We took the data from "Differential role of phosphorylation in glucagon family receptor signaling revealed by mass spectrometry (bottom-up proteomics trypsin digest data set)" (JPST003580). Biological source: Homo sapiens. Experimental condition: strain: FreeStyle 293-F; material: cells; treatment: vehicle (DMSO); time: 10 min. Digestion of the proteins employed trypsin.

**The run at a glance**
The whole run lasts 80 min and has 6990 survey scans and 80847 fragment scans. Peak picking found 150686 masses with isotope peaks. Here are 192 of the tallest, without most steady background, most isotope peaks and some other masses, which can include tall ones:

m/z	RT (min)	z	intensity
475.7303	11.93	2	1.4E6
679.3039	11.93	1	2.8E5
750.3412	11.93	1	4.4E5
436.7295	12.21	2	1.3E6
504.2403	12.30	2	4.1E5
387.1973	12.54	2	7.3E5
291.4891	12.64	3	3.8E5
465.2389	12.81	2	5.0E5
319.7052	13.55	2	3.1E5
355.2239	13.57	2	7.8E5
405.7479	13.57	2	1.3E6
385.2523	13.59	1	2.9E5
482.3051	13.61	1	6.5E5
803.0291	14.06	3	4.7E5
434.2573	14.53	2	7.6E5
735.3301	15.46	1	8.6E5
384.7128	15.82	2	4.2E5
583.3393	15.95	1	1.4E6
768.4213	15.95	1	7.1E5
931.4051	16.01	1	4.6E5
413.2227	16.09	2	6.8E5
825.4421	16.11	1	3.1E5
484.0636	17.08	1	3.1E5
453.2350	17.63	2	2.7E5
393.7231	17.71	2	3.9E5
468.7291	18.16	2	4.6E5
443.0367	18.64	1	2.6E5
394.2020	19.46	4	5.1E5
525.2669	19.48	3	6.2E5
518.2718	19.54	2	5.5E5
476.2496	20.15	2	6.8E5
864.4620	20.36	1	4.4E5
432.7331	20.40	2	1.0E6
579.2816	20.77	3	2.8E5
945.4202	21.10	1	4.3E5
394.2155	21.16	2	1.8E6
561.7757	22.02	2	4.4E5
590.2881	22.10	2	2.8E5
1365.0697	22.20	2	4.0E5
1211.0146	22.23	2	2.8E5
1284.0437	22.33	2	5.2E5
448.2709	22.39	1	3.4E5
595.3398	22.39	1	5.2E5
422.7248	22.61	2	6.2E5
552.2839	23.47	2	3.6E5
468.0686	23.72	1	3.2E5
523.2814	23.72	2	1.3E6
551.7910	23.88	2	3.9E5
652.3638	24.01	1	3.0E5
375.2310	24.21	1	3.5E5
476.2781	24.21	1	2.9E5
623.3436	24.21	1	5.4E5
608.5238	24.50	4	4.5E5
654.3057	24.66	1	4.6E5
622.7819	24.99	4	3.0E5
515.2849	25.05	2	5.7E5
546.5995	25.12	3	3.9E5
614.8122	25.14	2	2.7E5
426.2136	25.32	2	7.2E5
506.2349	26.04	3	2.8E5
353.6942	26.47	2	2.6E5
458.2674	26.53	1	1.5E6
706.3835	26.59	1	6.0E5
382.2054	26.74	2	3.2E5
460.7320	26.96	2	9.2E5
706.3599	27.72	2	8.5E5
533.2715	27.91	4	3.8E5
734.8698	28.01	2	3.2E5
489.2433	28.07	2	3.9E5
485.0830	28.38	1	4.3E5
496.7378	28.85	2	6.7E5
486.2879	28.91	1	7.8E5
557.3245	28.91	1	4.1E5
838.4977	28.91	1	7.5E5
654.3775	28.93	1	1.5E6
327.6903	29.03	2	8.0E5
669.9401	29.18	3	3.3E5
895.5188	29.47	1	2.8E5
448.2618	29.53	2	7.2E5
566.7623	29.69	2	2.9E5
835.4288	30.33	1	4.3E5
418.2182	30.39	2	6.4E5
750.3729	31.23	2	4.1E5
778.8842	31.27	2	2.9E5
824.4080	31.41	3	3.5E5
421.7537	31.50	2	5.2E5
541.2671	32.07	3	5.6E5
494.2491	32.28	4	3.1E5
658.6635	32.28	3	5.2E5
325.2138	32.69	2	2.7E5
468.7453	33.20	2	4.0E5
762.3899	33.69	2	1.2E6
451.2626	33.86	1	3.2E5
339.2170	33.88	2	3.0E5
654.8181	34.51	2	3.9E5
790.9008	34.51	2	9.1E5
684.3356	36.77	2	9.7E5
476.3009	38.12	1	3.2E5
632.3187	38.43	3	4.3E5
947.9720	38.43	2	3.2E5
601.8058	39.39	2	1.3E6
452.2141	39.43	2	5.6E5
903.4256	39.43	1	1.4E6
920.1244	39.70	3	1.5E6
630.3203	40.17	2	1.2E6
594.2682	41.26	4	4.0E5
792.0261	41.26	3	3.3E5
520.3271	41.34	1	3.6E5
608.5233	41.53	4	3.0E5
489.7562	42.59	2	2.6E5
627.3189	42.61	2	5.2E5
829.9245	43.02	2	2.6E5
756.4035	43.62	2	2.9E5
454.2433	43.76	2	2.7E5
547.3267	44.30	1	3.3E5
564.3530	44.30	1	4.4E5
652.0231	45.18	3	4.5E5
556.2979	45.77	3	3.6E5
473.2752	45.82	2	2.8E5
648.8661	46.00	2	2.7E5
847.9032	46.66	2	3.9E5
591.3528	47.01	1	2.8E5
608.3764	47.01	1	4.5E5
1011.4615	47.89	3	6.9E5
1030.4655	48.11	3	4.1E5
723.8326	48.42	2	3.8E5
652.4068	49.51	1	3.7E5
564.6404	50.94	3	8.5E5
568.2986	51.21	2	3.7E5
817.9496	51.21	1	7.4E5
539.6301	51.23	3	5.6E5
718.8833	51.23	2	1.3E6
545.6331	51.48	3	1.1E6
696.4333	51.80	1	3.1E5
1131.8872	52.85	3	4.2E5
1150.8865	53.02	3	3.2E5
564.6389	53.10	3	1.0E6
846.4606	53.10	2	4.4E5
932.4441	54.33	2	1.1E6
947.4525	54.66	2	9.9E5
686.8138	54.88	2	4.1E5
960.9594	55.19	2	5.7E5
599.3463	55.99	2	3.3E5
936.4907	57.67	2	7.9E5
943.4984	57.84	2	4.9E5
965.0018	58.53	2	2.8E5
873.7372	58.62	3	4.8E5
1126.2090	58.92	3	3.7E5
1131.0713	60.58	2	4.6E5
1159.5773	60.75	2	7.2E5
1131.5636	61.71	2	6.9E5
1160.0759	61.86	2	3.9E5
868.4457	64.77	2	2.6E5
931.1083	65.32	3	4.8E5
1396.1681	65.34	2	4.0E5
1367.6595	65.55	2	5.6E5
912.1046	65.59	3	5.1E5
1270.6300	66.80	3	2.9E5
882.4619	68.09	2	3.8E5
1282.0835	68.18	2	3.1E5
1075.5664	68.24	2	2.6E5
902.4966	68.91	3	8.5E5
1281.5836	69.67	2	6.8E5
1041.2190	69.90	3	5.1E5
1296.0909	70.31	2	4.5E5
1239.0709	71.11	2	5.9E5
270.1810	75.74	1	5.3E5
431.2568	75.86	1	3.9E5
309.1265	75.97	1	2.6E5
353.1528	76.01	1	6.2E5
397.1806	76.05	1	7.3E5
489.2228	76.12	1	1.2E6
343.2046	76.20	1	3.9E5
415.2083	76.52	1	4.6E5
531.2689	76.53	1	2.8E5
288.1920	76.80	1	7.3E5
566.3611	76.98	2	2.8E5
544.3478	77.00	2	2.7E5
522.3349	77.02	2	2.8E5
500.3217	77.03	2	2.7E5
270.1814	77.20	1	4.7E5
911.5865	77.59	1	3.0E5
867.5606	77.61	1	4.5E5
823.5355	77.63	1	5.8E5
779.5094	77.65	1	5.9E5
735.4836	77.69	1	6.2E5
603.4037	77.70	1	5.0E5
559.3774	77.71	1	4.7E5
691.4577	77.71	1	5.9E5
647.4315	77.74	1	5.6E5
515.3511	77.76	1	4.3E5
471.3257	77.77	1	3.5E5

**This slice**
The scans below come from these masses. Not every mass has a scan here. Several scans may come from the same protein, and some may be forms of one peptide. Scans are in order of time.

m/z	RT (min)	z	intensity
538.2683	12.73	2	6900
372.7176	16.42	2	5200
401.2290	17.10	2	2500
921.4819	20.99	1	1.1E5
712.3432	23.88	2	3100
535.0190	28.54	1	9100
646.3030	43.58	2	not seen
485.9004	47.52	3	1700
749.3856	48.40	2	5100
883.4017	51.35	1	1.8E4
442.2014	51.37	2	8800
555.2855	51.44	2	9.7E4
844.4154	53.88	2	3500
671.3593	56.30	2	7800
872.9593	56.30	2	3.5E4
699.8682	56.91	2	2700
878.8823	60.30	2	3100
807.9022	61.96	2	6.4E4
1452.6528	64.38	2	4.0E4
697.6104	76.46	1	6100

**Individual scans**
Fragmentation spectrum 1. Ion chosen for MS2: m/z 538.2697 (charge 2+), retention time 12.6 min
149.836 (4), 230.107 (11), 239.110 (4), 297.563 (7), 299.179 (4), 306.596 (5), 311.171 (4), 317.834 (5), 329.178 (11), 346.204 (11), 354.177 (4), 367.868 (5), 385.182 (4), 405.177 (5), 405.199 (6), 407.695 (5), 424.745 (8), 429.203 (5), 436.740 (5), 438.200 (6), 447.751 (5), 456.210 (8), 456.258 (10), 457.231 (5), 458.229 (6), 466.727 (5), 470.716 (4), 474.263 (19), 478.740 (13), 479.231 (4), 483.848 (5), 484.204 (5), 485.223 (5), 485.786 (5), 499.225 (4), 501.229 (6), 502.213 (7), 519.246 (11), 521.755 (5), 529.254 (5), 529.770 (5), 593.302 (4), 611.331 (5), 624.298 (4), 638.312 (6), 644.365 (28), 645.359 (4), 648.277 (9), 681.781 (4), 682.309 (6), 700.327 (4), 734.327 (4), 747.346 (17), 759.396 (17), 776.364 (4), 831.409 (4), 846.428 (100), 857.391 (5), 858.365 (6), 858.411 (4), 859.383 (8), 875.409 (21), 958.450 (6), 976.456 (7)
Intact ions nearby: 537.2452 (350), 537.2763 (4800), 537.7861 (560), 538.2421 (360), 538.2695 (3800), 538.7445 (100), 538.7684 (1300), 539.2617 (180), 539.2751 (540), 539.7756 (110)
Fragment ions:
* 230.11 = b(2)
* 329.18 = y(3)-NH3
* 346.20 = y(3)
* 457.23 = y(4)-NH3
* 474.26 = y(4)
* 478.74 = y(9)-H2O++
* 479.23 = y(9)-NH3++
* 529.25 = p-H2O++
* 644.37 = y(6)
* 759.40 = y(7)
* 846.43 = y(8)
* 858.41 = b(8)
Likeliest peptide: TQSDGIQQAK
Reliability: 0.99
Could also be: none close
From: Protein cereblon (CRBN, Q96SW2)

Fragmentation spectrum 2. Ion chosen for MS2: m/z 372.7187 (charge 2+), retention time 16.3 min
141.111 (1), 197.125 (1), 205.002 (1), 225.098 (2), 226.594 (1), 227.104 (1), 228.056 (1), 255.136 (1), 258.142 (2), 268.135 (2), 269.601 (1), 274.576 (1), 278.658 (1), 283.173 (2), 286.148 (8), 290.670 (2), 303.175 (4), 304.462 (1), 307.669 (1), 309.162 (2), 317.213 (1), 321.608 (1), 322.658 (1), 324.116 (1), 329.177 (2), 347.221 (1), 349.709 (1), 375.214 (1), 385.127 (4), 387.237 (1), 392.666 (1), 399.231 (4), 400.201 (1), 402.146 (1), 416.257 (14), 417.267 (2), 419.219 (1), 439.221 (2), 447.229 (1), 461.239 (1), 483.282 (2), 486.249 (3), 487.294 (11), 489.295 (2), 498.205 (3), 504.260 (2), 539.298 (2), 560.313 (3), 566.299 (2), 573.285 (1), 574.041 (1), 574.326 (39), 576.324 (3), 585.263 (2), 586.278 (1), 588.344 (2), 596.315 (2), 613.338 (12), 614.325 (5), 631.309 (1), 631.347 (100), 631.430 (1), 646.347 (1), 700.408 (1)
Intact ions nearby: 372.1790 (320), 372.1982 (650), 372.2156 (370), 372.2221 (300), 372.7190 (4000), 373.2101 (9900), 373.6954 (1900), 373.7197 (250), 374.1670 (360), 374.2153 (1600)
Fragment ions:
* 258.14 = b(3)
* 278.66 = y(5)-H2O++
* 286.15 = y(2)-NH3
* 303.18 = y(2)
* 307.67 = y(6)-NH3++
* 329.18 = b(4)
* 399.23 = y(3)-NH3
* 416.26 = y(3)
* 487.29 = y(4)
* 574.33 = y(5)
* 613.34 = y(6)-H2O
* 614.33 = y(6)-NH3
* 631.35 = y(6)
Likeliest peptide: IGSAIQR
Reliability: 0.99
Could also be: none close
From: Protein cereblon (CRBN, Q96SW2)

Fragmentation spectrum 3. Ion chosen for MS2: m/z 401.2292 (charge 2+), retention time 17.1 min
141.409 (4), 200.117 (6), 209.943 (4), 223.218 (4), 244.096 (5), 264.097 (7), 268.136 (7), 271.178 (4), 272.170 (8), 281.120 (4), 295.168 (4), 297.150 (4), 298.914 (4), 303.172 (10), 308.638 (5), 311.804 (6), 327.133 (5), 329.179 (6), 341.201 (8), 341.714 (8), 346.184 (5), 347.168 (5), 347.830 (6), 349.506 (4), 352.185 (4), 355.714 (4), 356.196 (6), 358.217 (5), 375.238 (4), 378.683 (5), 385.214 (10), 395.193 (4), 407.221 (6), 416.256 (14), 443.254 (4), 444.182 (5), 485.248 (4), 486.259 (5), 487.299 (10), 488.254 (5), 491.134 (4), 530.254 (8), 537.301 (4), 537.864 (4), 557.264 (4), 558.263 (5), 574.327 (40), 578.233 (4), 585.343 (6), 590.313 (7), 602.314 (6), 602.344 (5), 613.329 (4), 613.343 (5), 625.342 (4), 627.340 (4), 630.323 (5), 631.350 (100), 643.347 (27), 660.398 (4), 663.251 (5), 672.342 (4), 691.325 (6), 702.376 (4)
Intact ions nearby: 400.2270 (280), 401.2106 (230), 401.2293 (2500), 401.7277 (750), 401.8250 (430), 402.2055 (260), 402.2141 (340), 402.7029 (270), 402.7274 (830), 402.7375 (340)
Relative to scan 2, this peptide measures about 57.02 Da heavier. Recurring here: that scan's y(2), y(3), y(4), y(5) and y(6).
Fragment ions:
* 297.15 = b(3)-H2O
* 303.17 = y(2)
* 329.18 = int. GSAI
* 416.26 = y(3)
* 487.30 = y(4)
* 574.33 = y(5)
* 613.34 = y(6)-H2O
* 627.34 = b(6)
* 631.35 = y(6)
Likeliest peptide: [Carbamidomethyl]-IGSAIQR
Reliability: 0.85
Could also be: none close
From: Protein cereblon (CRBN, Q96SW2)

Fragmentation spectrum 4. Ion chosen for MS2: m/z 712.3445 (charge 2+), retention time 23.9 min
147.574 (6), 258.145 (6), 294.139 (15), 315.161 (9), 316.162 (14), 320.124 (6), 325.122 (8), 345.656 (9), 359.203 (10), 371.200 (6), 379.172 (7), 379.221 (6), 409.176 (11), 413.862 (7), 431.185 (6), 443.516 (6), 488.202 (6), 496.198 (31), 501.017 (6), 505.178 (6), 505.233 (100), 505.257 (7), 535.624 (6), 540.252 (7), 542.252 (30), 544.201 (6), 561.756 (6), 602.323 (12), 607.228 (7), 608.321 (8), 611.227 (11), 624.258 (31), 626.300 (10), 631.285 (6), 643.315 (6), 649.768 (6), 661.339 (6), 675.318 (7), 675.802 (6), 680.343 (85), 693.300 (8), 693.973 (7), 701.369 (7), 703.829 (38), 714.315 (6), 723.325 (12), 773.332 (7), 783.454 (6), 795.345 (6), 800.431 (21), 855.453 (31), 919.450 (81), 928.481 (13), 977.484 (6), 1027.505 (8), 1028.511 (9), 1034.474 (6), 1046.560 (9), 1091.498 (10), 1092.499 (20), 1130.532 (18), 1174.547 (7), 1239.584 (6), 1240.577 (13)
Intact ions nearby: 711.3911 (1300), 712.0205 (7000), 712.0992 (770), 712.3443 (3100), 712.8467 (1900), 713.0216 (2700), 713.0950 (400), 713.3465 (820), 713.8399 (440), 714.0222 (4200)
Fragment ions:
* 315.16 = int. VQS
* 316.16 = b(2)-NH3
* 320.12 = int. FGD
* 409.18 = y(3)
* 488.20 = b(4)-NH3
* 496.20 = y(4)
* 505.23 = b(4)
* 607.23 = y(5)-NH3
* 624.26 = y(5)
* 680.34 = p-CH4SO++
* 701.37 = b(6)
* 703.83 = p-NH3++
* 723.33 = y(6)
* 800.43 = b(7)
* 855.45 = y(8)-CH4SO
* 919.45 = y(8)
* 928.48 = b(8)
* 1034.47 = y(9)
* 1091.50 = y(10)
* 1130.53 = b(10)
Likeliest peptide: [Carbamidomethyl]-KFGDPVVQSDM[Oxidation]K
Reliability: 0.65
Could also be: none close
From: Heat shock 70 kDa protein 1A (HSPA1A, P0DMV8), if the peptide is right

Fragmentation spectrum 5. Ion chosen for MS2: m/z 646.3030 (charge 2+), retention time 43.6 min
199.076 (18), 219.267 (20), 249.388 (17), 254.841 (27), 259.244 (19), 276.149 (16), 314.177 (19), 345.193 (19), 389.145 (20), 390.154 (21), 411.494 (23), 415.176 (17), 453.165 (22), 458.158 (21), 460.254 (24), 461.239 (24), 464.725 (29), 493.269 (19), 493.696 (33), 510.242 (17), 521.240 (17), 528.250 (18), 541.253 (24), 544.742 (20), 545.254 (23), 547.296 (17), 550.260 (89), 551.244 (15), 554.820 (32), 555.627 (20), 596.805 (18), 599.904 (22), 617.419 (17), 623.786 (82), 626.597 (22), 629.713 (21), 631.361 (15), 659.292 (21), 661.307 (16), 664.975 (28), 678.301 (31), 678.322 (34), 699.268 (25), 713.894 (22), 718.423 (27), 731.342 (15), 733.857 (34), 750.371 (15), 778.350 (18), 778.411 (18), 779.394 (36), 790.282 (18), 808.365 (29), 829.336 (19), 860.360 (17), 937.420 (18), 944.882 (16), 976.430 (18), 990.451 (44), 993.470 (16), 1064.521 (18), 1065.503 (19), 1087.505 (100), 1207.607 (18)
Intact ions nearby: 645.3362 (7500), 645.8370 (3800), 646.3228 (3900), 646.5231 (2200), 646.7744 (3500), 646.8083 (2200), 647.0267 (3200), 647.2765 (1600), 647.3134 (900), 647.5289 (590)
Fragment ions:
* 631.36 = y(5)
* 790.28 = b(6)
* 990.45 = y(8)
* 1087.51 = y(9)
Likeliest peptide: [Carbamidomethyl]-FPDEDEILEK
Reliability: 0.35
Could also be: none close
From: Eukaryotic translation initiation factor 2 subunit 2 (EIF2S2, P20042), if the peptide is right

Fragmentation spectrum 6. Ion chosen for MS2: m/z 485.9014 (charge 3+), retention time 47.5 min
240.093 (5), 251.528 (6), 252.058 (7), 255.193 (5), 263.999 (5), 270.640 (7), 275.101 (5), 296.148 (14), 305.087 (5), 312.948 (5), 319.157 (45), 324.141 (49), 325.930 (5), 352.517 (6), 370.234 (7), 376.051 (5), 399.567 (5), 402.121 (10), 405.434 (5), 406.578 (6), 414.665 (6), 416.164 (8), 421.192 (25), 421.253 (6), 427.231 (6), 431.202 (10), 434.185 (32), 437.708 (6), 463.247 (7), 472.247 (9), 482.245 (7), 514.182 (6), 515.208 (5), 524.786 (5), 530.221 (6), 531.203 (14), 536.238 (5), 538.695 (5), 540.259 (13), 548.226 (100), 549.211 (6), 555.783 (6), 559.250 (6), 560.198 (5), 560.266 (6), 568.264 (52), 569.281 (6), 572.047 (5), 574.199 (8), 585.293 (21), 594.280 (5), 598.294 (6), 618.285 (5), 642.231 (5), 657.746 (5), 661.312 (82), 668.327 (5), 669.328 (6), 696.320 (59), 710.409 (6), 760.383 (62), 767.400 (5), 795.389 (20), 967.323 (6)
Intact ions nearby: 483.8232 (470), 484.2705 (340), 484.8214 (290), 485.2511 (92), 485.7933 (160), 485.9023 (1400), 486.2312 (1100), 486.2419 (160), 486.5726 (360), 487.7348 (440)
Fragment ions:
* 296.15 = a(2)
* 319.16 = y(3)
* 324.14 = b(2)
* 402.12 = int. NDGD
* 421.19 = b(3)
* 431.20 = int. WPF
* 434.19 = y(4)
* 530.22 = y(5)-H2O
* 531.20 = y(5)-NH3
* 548.23 = y(5)
* 560.27 = b(9)-H2O++
* 568.26 = b(4)
* 569.28 = b(9)++
* 661.31 = y(6)
* 668.33 = a(5)
* 696.32 = b(5)
* 760.38 = y(7)
* 795.39 = b(6)
Likeliest peptide: HWPFQVINDGDK
Reliability: 0.99
Could also be: none close
From: Heat shock 70 kDa protein 1A (HSPA1A, P0DMV8)

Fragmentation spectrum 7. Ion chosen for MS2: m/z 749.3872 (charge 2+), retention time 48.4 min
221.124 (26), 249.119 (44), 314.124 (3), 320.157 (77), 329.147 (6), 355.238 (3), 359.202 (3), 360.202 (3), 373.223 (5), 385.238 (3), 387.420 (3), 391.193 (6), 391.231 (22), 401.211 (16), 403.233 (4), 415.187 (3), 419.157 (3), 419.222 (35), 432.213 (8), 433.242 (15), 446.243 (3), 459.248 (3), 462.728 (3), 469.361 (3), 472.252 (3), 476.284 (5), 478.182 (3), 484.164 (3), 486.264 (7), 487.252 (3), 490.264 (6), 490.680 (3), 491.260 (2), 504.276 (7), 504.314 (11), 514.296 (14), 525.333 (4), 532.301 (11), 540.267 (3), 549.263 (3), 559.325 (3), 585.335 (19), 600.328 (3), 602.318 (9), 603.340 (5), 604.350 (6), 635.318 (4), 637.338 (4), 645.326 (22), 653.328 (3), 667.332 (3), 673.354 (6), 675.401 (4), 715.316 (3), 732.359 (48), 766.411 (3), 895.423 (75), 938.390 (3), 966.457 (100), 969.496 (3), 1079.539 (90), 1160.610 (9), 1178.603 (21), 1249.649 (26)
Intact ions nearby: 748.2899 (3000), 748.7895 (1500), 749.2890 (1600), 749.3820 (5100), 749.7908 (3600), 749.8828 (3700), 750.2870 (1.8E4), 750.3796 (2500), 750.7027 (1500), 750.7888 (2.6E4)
Fragment ions:
* 221.12 = a(2)
* 249.12 = b(2)
* 320.16 = b(3)
* 391.23 = a(4)
* 401.21 = b(4)-H2O
* 415.19 = y(3)-NH3
* 419.22 = b(4)
* 432.21 = y(3)
* 504.31 = a(5)
* 514.30 = b(5)-H2O
* 532.30 = b(5)
* 540.27 = y(9)++
* 585.34 = b(6)-H2O
* 603.34 = b(6)
* 645.33 = y(5)
* 715.32 = y(6)-NH3
* 732.36 = y(6)
* 766.41 = b(7)
* 895.42 = y(7)
* 966.46 = y(8)
* 1079.54 = y(9)
* 1160.61 = y(10)-H2O
* 1178.60 = y(10)
* 1249.65 = y(11)
Likeliest peptide: TFAVLAYSNVQER
Reliability: 0.99
Could also be: none close
From: Protein cereblon (CRBN, Q96SW2)

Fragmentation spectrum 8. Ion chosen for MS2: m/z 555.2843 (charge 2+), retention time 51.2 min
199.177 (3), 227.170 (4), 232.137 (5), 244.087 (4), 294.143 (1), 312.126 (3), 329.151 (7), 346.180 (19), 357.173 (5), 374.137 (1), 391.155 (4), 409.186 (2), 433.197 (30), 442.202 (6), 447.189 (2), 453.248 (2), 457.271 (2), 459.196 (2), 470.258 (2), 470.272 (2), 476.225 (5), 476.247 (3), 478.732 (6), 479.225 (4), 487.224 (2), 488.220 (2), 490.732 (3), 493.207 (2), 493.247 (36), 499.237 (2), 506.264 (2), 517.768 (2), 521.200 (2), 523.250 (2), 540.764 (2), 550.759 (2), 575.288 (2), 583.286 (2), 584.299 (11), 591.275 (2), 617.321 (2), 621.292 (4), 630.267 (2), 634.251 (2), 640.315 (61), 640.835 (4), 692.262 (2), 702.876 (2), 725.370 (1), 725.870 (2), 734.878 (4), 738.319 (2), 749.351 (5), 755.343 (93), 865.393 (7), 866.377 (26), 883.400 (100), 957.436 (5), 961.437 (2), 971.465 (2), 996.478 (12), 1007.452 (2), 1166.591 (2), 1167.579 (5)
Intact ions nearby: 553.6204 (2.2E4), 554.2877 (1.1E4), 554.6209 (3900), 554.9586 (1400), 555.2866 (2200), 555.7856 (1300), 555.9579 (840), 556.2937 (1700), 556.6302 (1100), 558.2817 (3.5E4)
Fragment ions:
* 199.18 = a(2)
* 227.17 = b(2)
* 232.14 = y(2)
* 329.15 = y(3)-NH3
* 346.18 = y(3)
* 357.17 = int. LQD
* 391.16 = int. QDF
* 409.19 = int. FFN
* 433.20 = y(7)-H2O++
* 442.20 = y(7)++
* 470.26 = b(4)
* 476.23 = y(4)-NH3
* 493.25 = y(4)
* 617.32 = b(5)
* 640.32 = y(5)
* 738.32 = y(6)-NH3
* 755.34 = y(6)
* 865.39 = y(7)-H2O
* 866.38 = y(7)-NH3
* 883.40 = y(7)
* 996.48 = y(8)
Likeliest peptide: LLQDFFNGR
Reliability: 0.99
Could also be: none close
From: Heat shock 70 kDa protein 1A (HSPA1A, P0DMV8)

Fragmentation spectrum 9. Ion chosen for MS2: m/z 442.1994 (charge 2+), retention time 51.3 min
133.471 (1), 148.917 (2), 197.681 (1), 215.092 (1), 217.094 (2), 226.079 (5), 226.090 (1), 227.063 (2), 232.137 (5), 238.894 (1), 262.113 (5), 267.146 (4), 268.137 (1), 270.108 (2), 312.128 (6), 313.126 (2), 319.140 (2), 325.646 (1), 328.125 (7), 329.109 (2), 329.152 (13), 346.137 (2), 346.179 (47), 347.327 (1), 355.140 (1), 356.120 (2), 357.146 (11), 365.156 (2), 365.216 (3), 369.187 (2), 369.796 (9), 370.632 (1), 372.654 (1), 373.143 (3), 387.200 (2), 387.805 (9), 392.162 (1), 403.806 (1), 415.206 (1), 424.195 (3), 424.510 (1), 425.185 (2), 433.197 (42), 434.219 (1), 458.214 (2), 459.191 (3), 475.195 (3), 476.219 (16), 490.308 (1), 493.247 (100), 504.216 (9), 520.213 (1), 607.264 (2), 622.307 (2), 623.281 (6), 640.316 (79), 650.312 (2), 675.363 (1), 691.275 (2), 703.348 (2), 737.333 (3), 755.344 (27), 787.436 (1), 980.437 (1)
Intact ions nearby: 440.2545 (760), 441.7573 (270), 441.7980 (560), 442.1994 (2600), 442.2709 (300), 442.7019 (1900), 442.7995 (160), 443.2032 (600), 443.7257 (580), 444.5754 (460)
Against scan 8, the neutral mass is about 226.17 Da lighter. The peaks in common include scan 8's y(2), y(3), y(4), y(5) and y(6).
Fragment ions:
* 226.08 = b(2)-H2O
* 227.06 = b(2)-NH3
* 232.14 = y(2)
* 329.15 = y(3)-NH3
* 346.18 = y(3)
* 373.14 = b(3)-H2O
* 433.20 = p-H2O++
* 476.22 = y(4)-NH3
* 493.25 = y(4)
* 520.21 = b(4)-H2O
* 623.28 = y(5)-NH3
* 640.32 = y(5)
* 691.28 = b(6)-H2O
* 737.33 = y(6)-H2O
* 755.34 = y(6)
Likeliest peptide: QDFFNGR
Reliability: 0.90
Could also be: none close
From: Heat shock 70 kDa protein 1A (HSPA1A, P0DMV8)

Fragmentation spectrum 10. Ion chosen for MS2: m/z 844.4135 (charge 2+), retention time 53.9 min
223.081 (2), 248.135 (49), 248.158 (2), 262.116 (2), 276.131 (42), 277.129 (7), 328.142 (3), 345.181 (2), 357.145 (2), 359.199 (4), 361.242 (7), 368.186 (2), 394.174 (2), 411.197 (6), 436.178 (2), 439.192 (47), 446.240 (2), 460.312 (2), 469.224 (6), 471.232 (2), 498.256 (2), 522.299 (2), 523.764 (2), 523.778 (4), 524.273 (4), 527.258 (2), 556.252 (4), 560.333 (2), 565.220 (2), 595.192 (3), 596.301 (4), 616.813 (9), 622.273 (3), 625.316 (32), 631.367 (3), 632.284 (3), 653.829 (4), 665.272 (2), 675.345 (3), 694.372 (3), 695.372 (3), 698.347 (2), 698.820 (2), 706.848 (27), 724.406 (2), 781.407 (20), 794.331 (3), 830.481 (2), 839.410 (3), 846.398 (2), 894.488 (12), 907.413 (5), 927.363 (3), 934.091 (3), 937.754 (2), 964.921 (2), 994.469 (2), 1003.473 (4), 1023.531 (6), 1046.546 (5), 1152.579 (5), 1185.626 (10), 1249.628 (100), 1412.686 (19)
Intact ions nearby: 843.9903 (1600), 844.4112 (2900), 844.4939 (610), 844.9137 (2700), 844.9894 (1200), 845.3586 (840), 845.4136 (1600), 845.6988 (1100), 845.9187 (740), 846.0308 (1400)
Fragment ions:
* 248.14 = a(2)
* 248.16 = y(2)
* 276.13 = b(2)
* 361.24 = y(3)
* 411.20 = a(3)
* 439.19 = b(3)
* 460.31 = y(4)
* 469.22 = int. PEEI
* 625.32 = y(11)++
* 694.37 = y(6)
* 706.85 = y(12)++
* 781.41 = y(7)
* 794.33 = b(6)
* 894.49 = y(8)
* 907.41 = b(7)
* 1023.53 = y(9)
* 1152.58 = y(10)
* 1185.63 = y(11)-CH4SO
* 1249.63 = y(11)
* 1412.69 = y(12)
Likeliest peptide: [Carbamidomethyl]-AFYPEEISSM[Oxidation]VLTK
Reliability: 0.70
Could also be: none close
From: Heat shock 70 kDa protein 1A (HSPA1A, P0DMV8) (or a close relative), if the peptide is right

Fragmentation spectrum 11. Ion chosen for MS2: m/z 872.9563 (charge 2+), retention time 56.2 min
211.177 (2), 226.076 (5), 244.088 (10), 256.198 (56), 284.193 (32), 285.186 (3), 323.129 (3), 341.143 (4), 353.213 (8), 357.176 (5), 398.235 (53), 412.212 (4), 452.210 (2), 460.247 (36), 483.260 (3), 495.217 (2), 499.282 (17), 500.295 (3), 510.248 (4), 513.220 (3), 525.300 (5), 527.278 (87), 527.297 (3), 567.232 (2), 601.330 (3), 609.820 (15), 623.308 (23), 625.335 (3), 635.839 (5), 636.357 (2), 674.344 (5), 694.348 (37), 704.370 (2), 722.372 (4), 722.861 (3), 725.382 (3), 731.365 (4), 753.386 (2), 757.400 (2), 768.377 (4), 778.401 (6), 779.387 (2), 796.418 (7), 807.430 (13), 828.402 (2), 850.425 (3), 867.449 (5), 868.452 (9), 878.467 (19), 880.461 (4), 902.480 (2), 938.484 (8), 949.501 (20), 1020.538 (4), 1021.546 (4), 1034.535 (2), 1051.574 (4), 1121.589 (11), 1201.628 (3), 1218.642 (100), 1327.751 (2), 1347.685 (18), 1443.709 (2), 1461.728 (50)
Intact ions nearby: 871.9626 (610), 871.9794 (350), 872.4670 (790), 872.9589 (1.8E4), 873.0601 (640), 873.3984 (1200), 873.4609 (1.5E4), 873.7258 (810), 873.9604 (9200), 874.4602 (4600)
Fragment ions:
* 256.20 = a(2)
* 284.19 = b(2)
* 341.14 = int. NEP
* 357.18 = int. INE
* 398.24 = b(3)
* 460.25 = y(4)
* 499.28 = a(4)
* 510.25 = b(4)-NH3
* 525.30 = int. PTAAAI
* 527.28 = b(4)
* 609.82 = y(12)++
* 623.31 = y(5)
* 674.34 = y(13)++
* 694.35 = y(6)
* 722.37 = y(14)-H2O++
* 722.86 = y(14)-NH3++
* 725.38 = b(6)
* 731.37 = y(14)++
* 778.40 = b(7)-H2O
* 779.39 = b(7)-NH3
* 796.42 = b(7)
* 807.43 = y(7)
* 850.43 = b(8)-NH3
* 867.45 = b(8)
* 878.47 = y(8)
* 938.48 = b(9)
* 949.50 = y(9)
* 1020.54 = y(10)
* 1021.55 = y(10) M+1
* 1034.54 = b(10)-NH3
* 1051.57 = b(10)
* 1121.59 = y(11)
* 1201.63 = y(12)-NH3
* 1218.64 = y(12)
* 1347.69 = y(13)
* 1443.71 = y(14)-H2O
* 1461.73 = y(14)
Likeliest peptide: [Carbamidomethyl]-IINEPTAAAIAYGLDR
Reliability: 0.45
Could also be: none close
From: Heat shock 70 kDa protein 1A (HSPA1A, P0DMV8) (or a close relative), if the peptide is right

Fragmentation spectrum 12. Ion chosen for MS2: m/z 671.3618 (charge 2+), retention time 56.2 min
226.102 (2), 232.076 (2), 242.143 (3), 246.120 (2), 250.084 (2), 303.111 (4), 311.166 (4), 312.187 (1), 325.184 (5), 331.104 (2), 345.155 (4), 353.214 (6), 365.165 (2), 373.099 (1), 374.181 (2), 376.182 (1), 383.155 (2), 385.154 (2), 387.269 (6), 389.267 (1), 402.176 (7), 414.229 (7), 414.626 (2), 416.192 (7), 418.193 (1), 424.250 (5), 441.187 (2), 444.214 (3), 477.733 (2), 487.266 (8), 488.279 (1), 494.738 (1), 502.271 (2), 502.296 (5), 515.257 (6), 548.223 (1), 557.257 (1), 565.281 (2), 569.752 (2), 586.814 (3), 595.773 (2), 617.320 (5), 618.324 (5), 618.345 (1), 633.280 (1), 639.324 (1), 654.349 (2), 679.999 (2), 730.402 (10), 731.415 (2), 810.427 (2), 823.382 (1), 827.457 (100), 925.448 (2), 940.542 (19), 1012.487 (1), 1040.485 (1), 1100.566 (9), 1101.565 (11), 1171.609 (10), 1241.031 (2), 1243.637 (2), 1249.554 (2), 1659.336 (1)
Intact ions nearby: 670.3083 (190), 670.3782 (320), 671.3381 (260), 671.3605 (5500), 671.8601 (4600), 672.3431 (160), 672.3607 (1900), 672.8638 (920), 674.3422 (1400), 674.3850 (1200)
Fragment ions:
* 242.14 = b(3)
* 303.11 = int. AAC[Carbamidomethyl]
* 345.16 = int. AC[Carbamidomethyl]L
* 374.18 = a(4)
* 387.27 = y(3)
* 402.18 = b(4)
* 414.23 = y(7)++
* 416.19 = int. AAC[Carbamidomethyl]L
* 487.27 = a(5)
* 502.30 = y(4)
* 515.26 = b(5)
* 617.32 = y(5)
* 730.40 = y(6)
* 810.43 = y(7)-NH3
* 827.46 = y(7)
* 940.54 = y(8)
* 1100.57 = y(9)
* 1101.57 = y(9) M+1
* 1171.61 = y(10)
Likeliest peptide: VAAC[Carbamidomethyl]LPIDDVLR
Reliability: 0.99
Could also be: none close
From: Protein cereblon (CRBN, Q96SW2)

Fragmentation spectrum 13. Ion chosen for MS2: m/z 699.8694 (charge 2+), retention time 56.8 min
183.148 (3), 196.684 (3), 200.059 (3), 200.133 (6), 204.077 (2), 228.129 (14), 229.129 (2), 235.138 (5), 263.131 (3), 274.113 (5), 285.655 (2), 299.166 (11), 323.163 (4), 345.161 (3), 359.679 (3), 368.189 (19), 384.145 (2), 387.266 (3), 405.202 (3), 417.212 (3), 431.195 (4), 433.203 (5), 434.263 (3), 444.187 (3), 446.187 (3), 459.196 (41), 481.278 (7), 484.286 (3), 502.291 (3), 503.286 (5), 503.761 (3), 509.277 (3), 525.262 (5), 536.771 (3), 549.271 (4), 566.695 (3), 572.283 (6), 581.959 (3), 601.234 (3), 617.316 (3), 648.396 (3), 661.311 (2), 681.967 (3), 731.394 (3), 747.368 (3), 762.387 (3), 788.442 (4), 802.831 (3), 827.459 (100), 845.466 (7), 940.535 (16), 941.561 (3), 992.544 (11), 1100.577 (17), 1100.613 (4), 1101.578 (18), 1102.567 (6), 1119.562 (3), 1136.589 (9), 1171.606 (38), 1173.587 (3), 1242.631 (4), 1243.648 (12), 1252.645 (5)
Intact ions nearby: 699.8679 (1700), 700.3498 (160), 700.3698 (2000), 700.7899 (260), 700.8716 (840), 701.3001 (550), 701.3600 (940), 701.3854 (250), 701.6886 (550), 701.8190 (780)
Compared with scan 12, the neutral mass is about 57.02 Da heavier. The peaks in common include that scan's y(3), y(4), y(5), y(7), y(8), y(9) and y(10). Shifted by that mass: that scan's b(3) to 299.17, b(4) to 459.20, b(5) to 572.28.
Fragment ions:
* 200.13 = a(2)
* 228.13 = b(2)
* 299.17 = b(3)
* 387.27 = y(3)
* 459.20 = b(4)
* 484.29 = y(4)-H2O
* 502.29 = y(4)
* 572.28 = b(5)
* 617.32 = y(5)
* 827.46 = y(7)
* 940.54 = y(8)
* 1100.58 = y(9)
* 1101.58 = y(9) M+1
* 1171.61 = y(10)
* 1242.63 = y(11)
Likeliest peptide: [Carbamidomethyl]-VAAC[Carbamidomethyl]LPIDDVLR
Reliability: 0.85
Could also be: none close
From: Protein cereblon (CRBN, Q96SW2)

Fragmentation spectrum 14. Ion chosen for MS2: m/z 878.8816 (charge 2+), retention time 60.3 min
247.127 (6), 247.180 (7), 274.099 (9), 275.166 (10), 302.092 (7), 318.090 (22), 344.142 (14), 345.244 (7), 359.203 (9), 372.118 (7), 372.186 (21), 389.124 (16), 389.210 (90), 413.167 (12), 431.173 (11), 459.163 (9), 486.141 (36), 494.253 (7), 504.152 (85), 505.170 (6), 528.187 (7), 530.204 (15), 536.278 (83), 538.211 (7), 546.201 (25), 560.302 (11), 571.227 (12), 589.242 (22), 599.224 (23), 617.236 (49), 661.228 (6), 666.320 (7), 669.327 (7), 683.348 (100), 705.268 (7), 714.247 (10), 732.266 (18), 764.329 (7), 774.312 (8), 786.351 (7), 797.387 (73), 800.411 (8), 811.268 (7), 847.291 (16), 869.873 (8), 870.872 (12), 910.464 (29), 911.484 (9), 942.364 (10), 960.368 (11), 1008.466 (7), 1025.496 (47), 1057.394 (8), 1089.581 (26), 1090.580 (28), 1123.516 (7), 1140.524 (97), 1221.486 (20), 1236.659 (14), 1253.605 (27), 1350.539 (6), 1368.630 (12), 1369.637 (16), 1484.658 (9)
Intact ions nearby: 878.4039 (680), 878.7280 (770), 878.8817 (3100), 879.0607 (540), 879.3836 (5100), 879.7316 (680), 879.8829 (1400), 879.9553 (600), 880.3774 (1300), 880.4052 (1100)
Fragment ions:
* 274.10 = b(3)
* 275.17 = y(2)
* 318.09 = int. SDD
* 344.14 = int. DDL
* 372.19 = y(3)-NH3
* 389.12 = b(4)
* 389.21 = y(3)
* 431.17 = int. SDDL
* 486.14 = b(5)-H2O
* 504.15 = b(5)
* 536.28 = y(4)
* 589.24 = a(6)
* 599.22 = b(6)-H2O
* 617.24 = b(6)
* 666.32 = y(5)-NH3
* 683.35 = y(5)
* 714.25 = b(7)-H2O
* 732.27 = b(7)
* 797.39 = y(6)
* 847.29 = b(8)
* 869.87 = p-H2O++
* 910.46 = y(7)
* 942.36 = b(9)-H2O
* 960.37 = b(9)
* 1008.47 = y(8)-NH3
* 1025.50 = y(8)
* 1057.39 = b(10)-NH3
* 1140.52 = y(9)
* 1221.49 = b(11)
* 1253.61 = y(10)
* 1350.54 = b(12)-H2O
* 1368.63 = y(11)
* 1369.64 = y(11) M+1
Likeliest peptide: DASDDLDDLNFFNQK
Reliability: 0.99
Could also be: none close
From: Eukaryotic translation initiation factor 2 subunit 2 (EIF2S2, P20042)

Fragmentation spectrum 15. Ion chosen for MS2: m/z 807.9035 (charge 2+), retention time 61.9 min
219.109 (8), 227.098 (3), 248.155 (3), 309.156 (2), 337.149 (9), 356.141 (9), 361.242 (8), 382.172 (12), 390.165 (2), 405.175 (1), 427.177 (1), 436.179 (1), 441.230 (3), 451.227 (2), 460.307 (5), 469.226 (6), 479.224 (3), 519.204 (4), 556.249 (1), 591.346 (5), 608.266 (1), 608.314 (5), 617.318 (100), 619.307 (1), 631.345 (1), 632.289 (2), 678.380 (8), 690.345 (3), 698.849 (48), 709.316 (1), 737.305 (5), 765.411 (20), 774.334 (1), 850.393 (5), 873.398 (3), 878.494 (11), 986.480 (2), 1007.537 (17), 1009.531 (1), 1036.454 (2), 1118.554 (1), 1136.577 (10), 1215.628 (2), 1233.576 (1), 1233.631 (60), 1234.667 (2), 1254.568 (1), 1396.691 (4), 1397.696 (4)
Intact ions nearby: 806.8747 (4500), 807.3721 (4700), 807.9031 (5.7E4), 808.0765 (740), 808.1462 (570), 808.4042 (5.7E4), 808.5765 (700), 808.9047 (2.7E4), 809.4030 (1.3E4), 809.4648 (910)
Fragment ions:
* 219.11 = b(2)
* 227.10 = int. PE
* 356.14 = int. PEE
* 361.24 = y(3)
* 382.17 = b(3)
* 390.17 = int. YPE
* 405.18 = int. SSMV
* 451.23 = a(4)
* 460.31 = y(4)
* 469.23 = int. PEEI
* 479.22 = b(4)
* 519.20 = int. YPEE
* 591.35 = y(5)
* 608.27 = b(5)
* 608.31 = y(11)-H2O++
* 617.32 = y(11)++
* 678.38 = y(6)
* 698.85 = y(12)++
* 709.32 = a(6)
* 737.31 = b(6)
* 765.41 = y(7)
* 850.39 = b(7)
* 878.49 = y(8)
* 1007.54 = y(9)
* 1136.58 = y(10)
* 1215.63 = y(11)-H2O
* 1233.63 = y(11)
* 1254.57 = b(11)
* 1396.69 = y(12)
* 1397.70 = y(12) M+1
Likeliest peptide: AFYPEEISSMVLTK
Reliability: 0.99
Could also be: none close
From: Heat shock 70 kDa protein 1A (HSPA1A, P0DMV8) (or a close relative)

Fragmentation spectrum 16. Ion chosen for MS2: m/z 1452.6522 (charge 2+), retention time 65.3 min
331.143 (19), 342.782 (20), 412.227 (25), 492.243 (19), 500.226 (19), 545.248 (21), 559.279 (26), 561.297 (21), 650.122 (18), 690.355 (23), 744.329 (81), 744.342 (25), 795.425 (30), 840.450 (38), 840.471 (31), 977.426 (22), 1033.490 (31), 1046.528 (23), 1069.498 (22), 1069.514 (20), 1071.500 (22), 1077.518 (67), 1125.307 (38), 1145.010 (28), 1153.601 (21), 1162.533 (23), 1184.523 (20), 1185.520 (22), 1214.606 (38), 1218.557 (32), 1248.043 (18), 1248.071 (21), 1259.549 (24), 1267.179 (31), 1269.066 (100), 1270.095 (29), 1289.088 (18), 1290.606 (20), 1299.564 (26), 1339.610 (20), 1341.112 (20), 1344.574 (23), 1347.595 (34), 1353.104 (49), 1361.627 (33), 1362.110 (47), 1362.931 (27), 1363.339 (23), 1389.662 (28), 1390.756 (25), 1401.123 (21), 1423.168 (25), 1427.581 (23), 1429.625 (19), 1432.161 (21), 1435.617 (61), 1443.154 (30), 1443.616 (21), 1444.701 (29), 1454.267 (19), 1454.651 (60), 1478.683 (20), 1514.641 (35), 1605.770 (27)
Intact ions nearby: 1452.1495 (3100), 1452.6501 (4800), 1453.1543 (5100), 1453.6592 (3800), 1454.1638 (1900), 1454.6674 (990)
Fragment ions: no ion series assigned
Likeliest peptide: unassigned

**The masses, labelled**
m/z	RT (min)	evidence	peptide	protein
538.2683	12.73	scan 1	TQSDGIQQAK	CRBN
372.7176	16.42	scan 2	IGSAIQR	CRBN
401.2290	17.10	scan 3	[Carbamidomethyl]-IGSAIQR	CRBN
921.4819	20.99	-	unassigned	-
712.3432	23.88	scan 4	[Carbamidomethyl]-KFGDPVVQSDM[Oxidation]K (uncertain)	HSPA1A, if the peptide is right
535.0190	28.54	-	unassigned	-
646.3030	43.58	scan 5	[Carbamidomethyl]-FPDEDEILEK (only a guess)	EIF2S2, if the peptide is right
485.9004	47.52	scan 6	HWPFQVINDGDK	HSPA1A
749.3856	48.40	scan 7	TFAVLAYSNVQER	CRBN
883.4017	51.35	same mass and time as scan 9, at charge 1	QDFFNGR	HSPA1A
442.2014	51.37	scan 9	QDFFNGR	HSPA1A
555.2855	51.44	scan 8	LLQDFFNGR	HSPA1A
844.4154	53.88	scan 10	[Carbamidomethyl]-AFYPEEISSM[Oxidation]VLTK (uncertain)	HSPA1A (or a close relative), if the peptide is right
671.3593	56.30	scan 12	VAAC[Carbamidomethyl]LPIDDVLR	CRBN
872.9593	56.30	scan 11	[Carbamidomethyl]-IINEPTAAAIAYGLDR (only a guess)	HSPA1A (or a close relative), if the peptide is right
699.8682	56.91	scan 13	[Carbamidomethyl]-VAAC[Carbamidomethyl]LPIDDVLR	CRBN
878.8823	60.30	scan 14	DASDDLDDLNFFNQK	EIF2S2
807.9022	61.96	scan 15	AFYPEEISSMVLTK	HSPA1A (or a close relative)
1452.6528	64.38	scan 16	unassigned	-
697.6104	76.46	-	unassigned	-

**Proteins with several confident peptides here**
- Scans 1, 2, 3, 7, 12 and 13: 4 peptides of Protein cereblon (CRBN, Q96SW2). These scans cover residues 119-131, 172-181, 284-295 and 301-307 of its 442 residues.
- Scans 6, 8, 9 and 15: 4 peptides of Heat shock 70 kDa protein 1A (HSPA1A, P0DMV8). These scans cover residues 89-100, 113-126 and 349-357 of its 641 residues. 1 of the peptides could also come from a close relative. Scans 4, 10 and 11 may belong here too.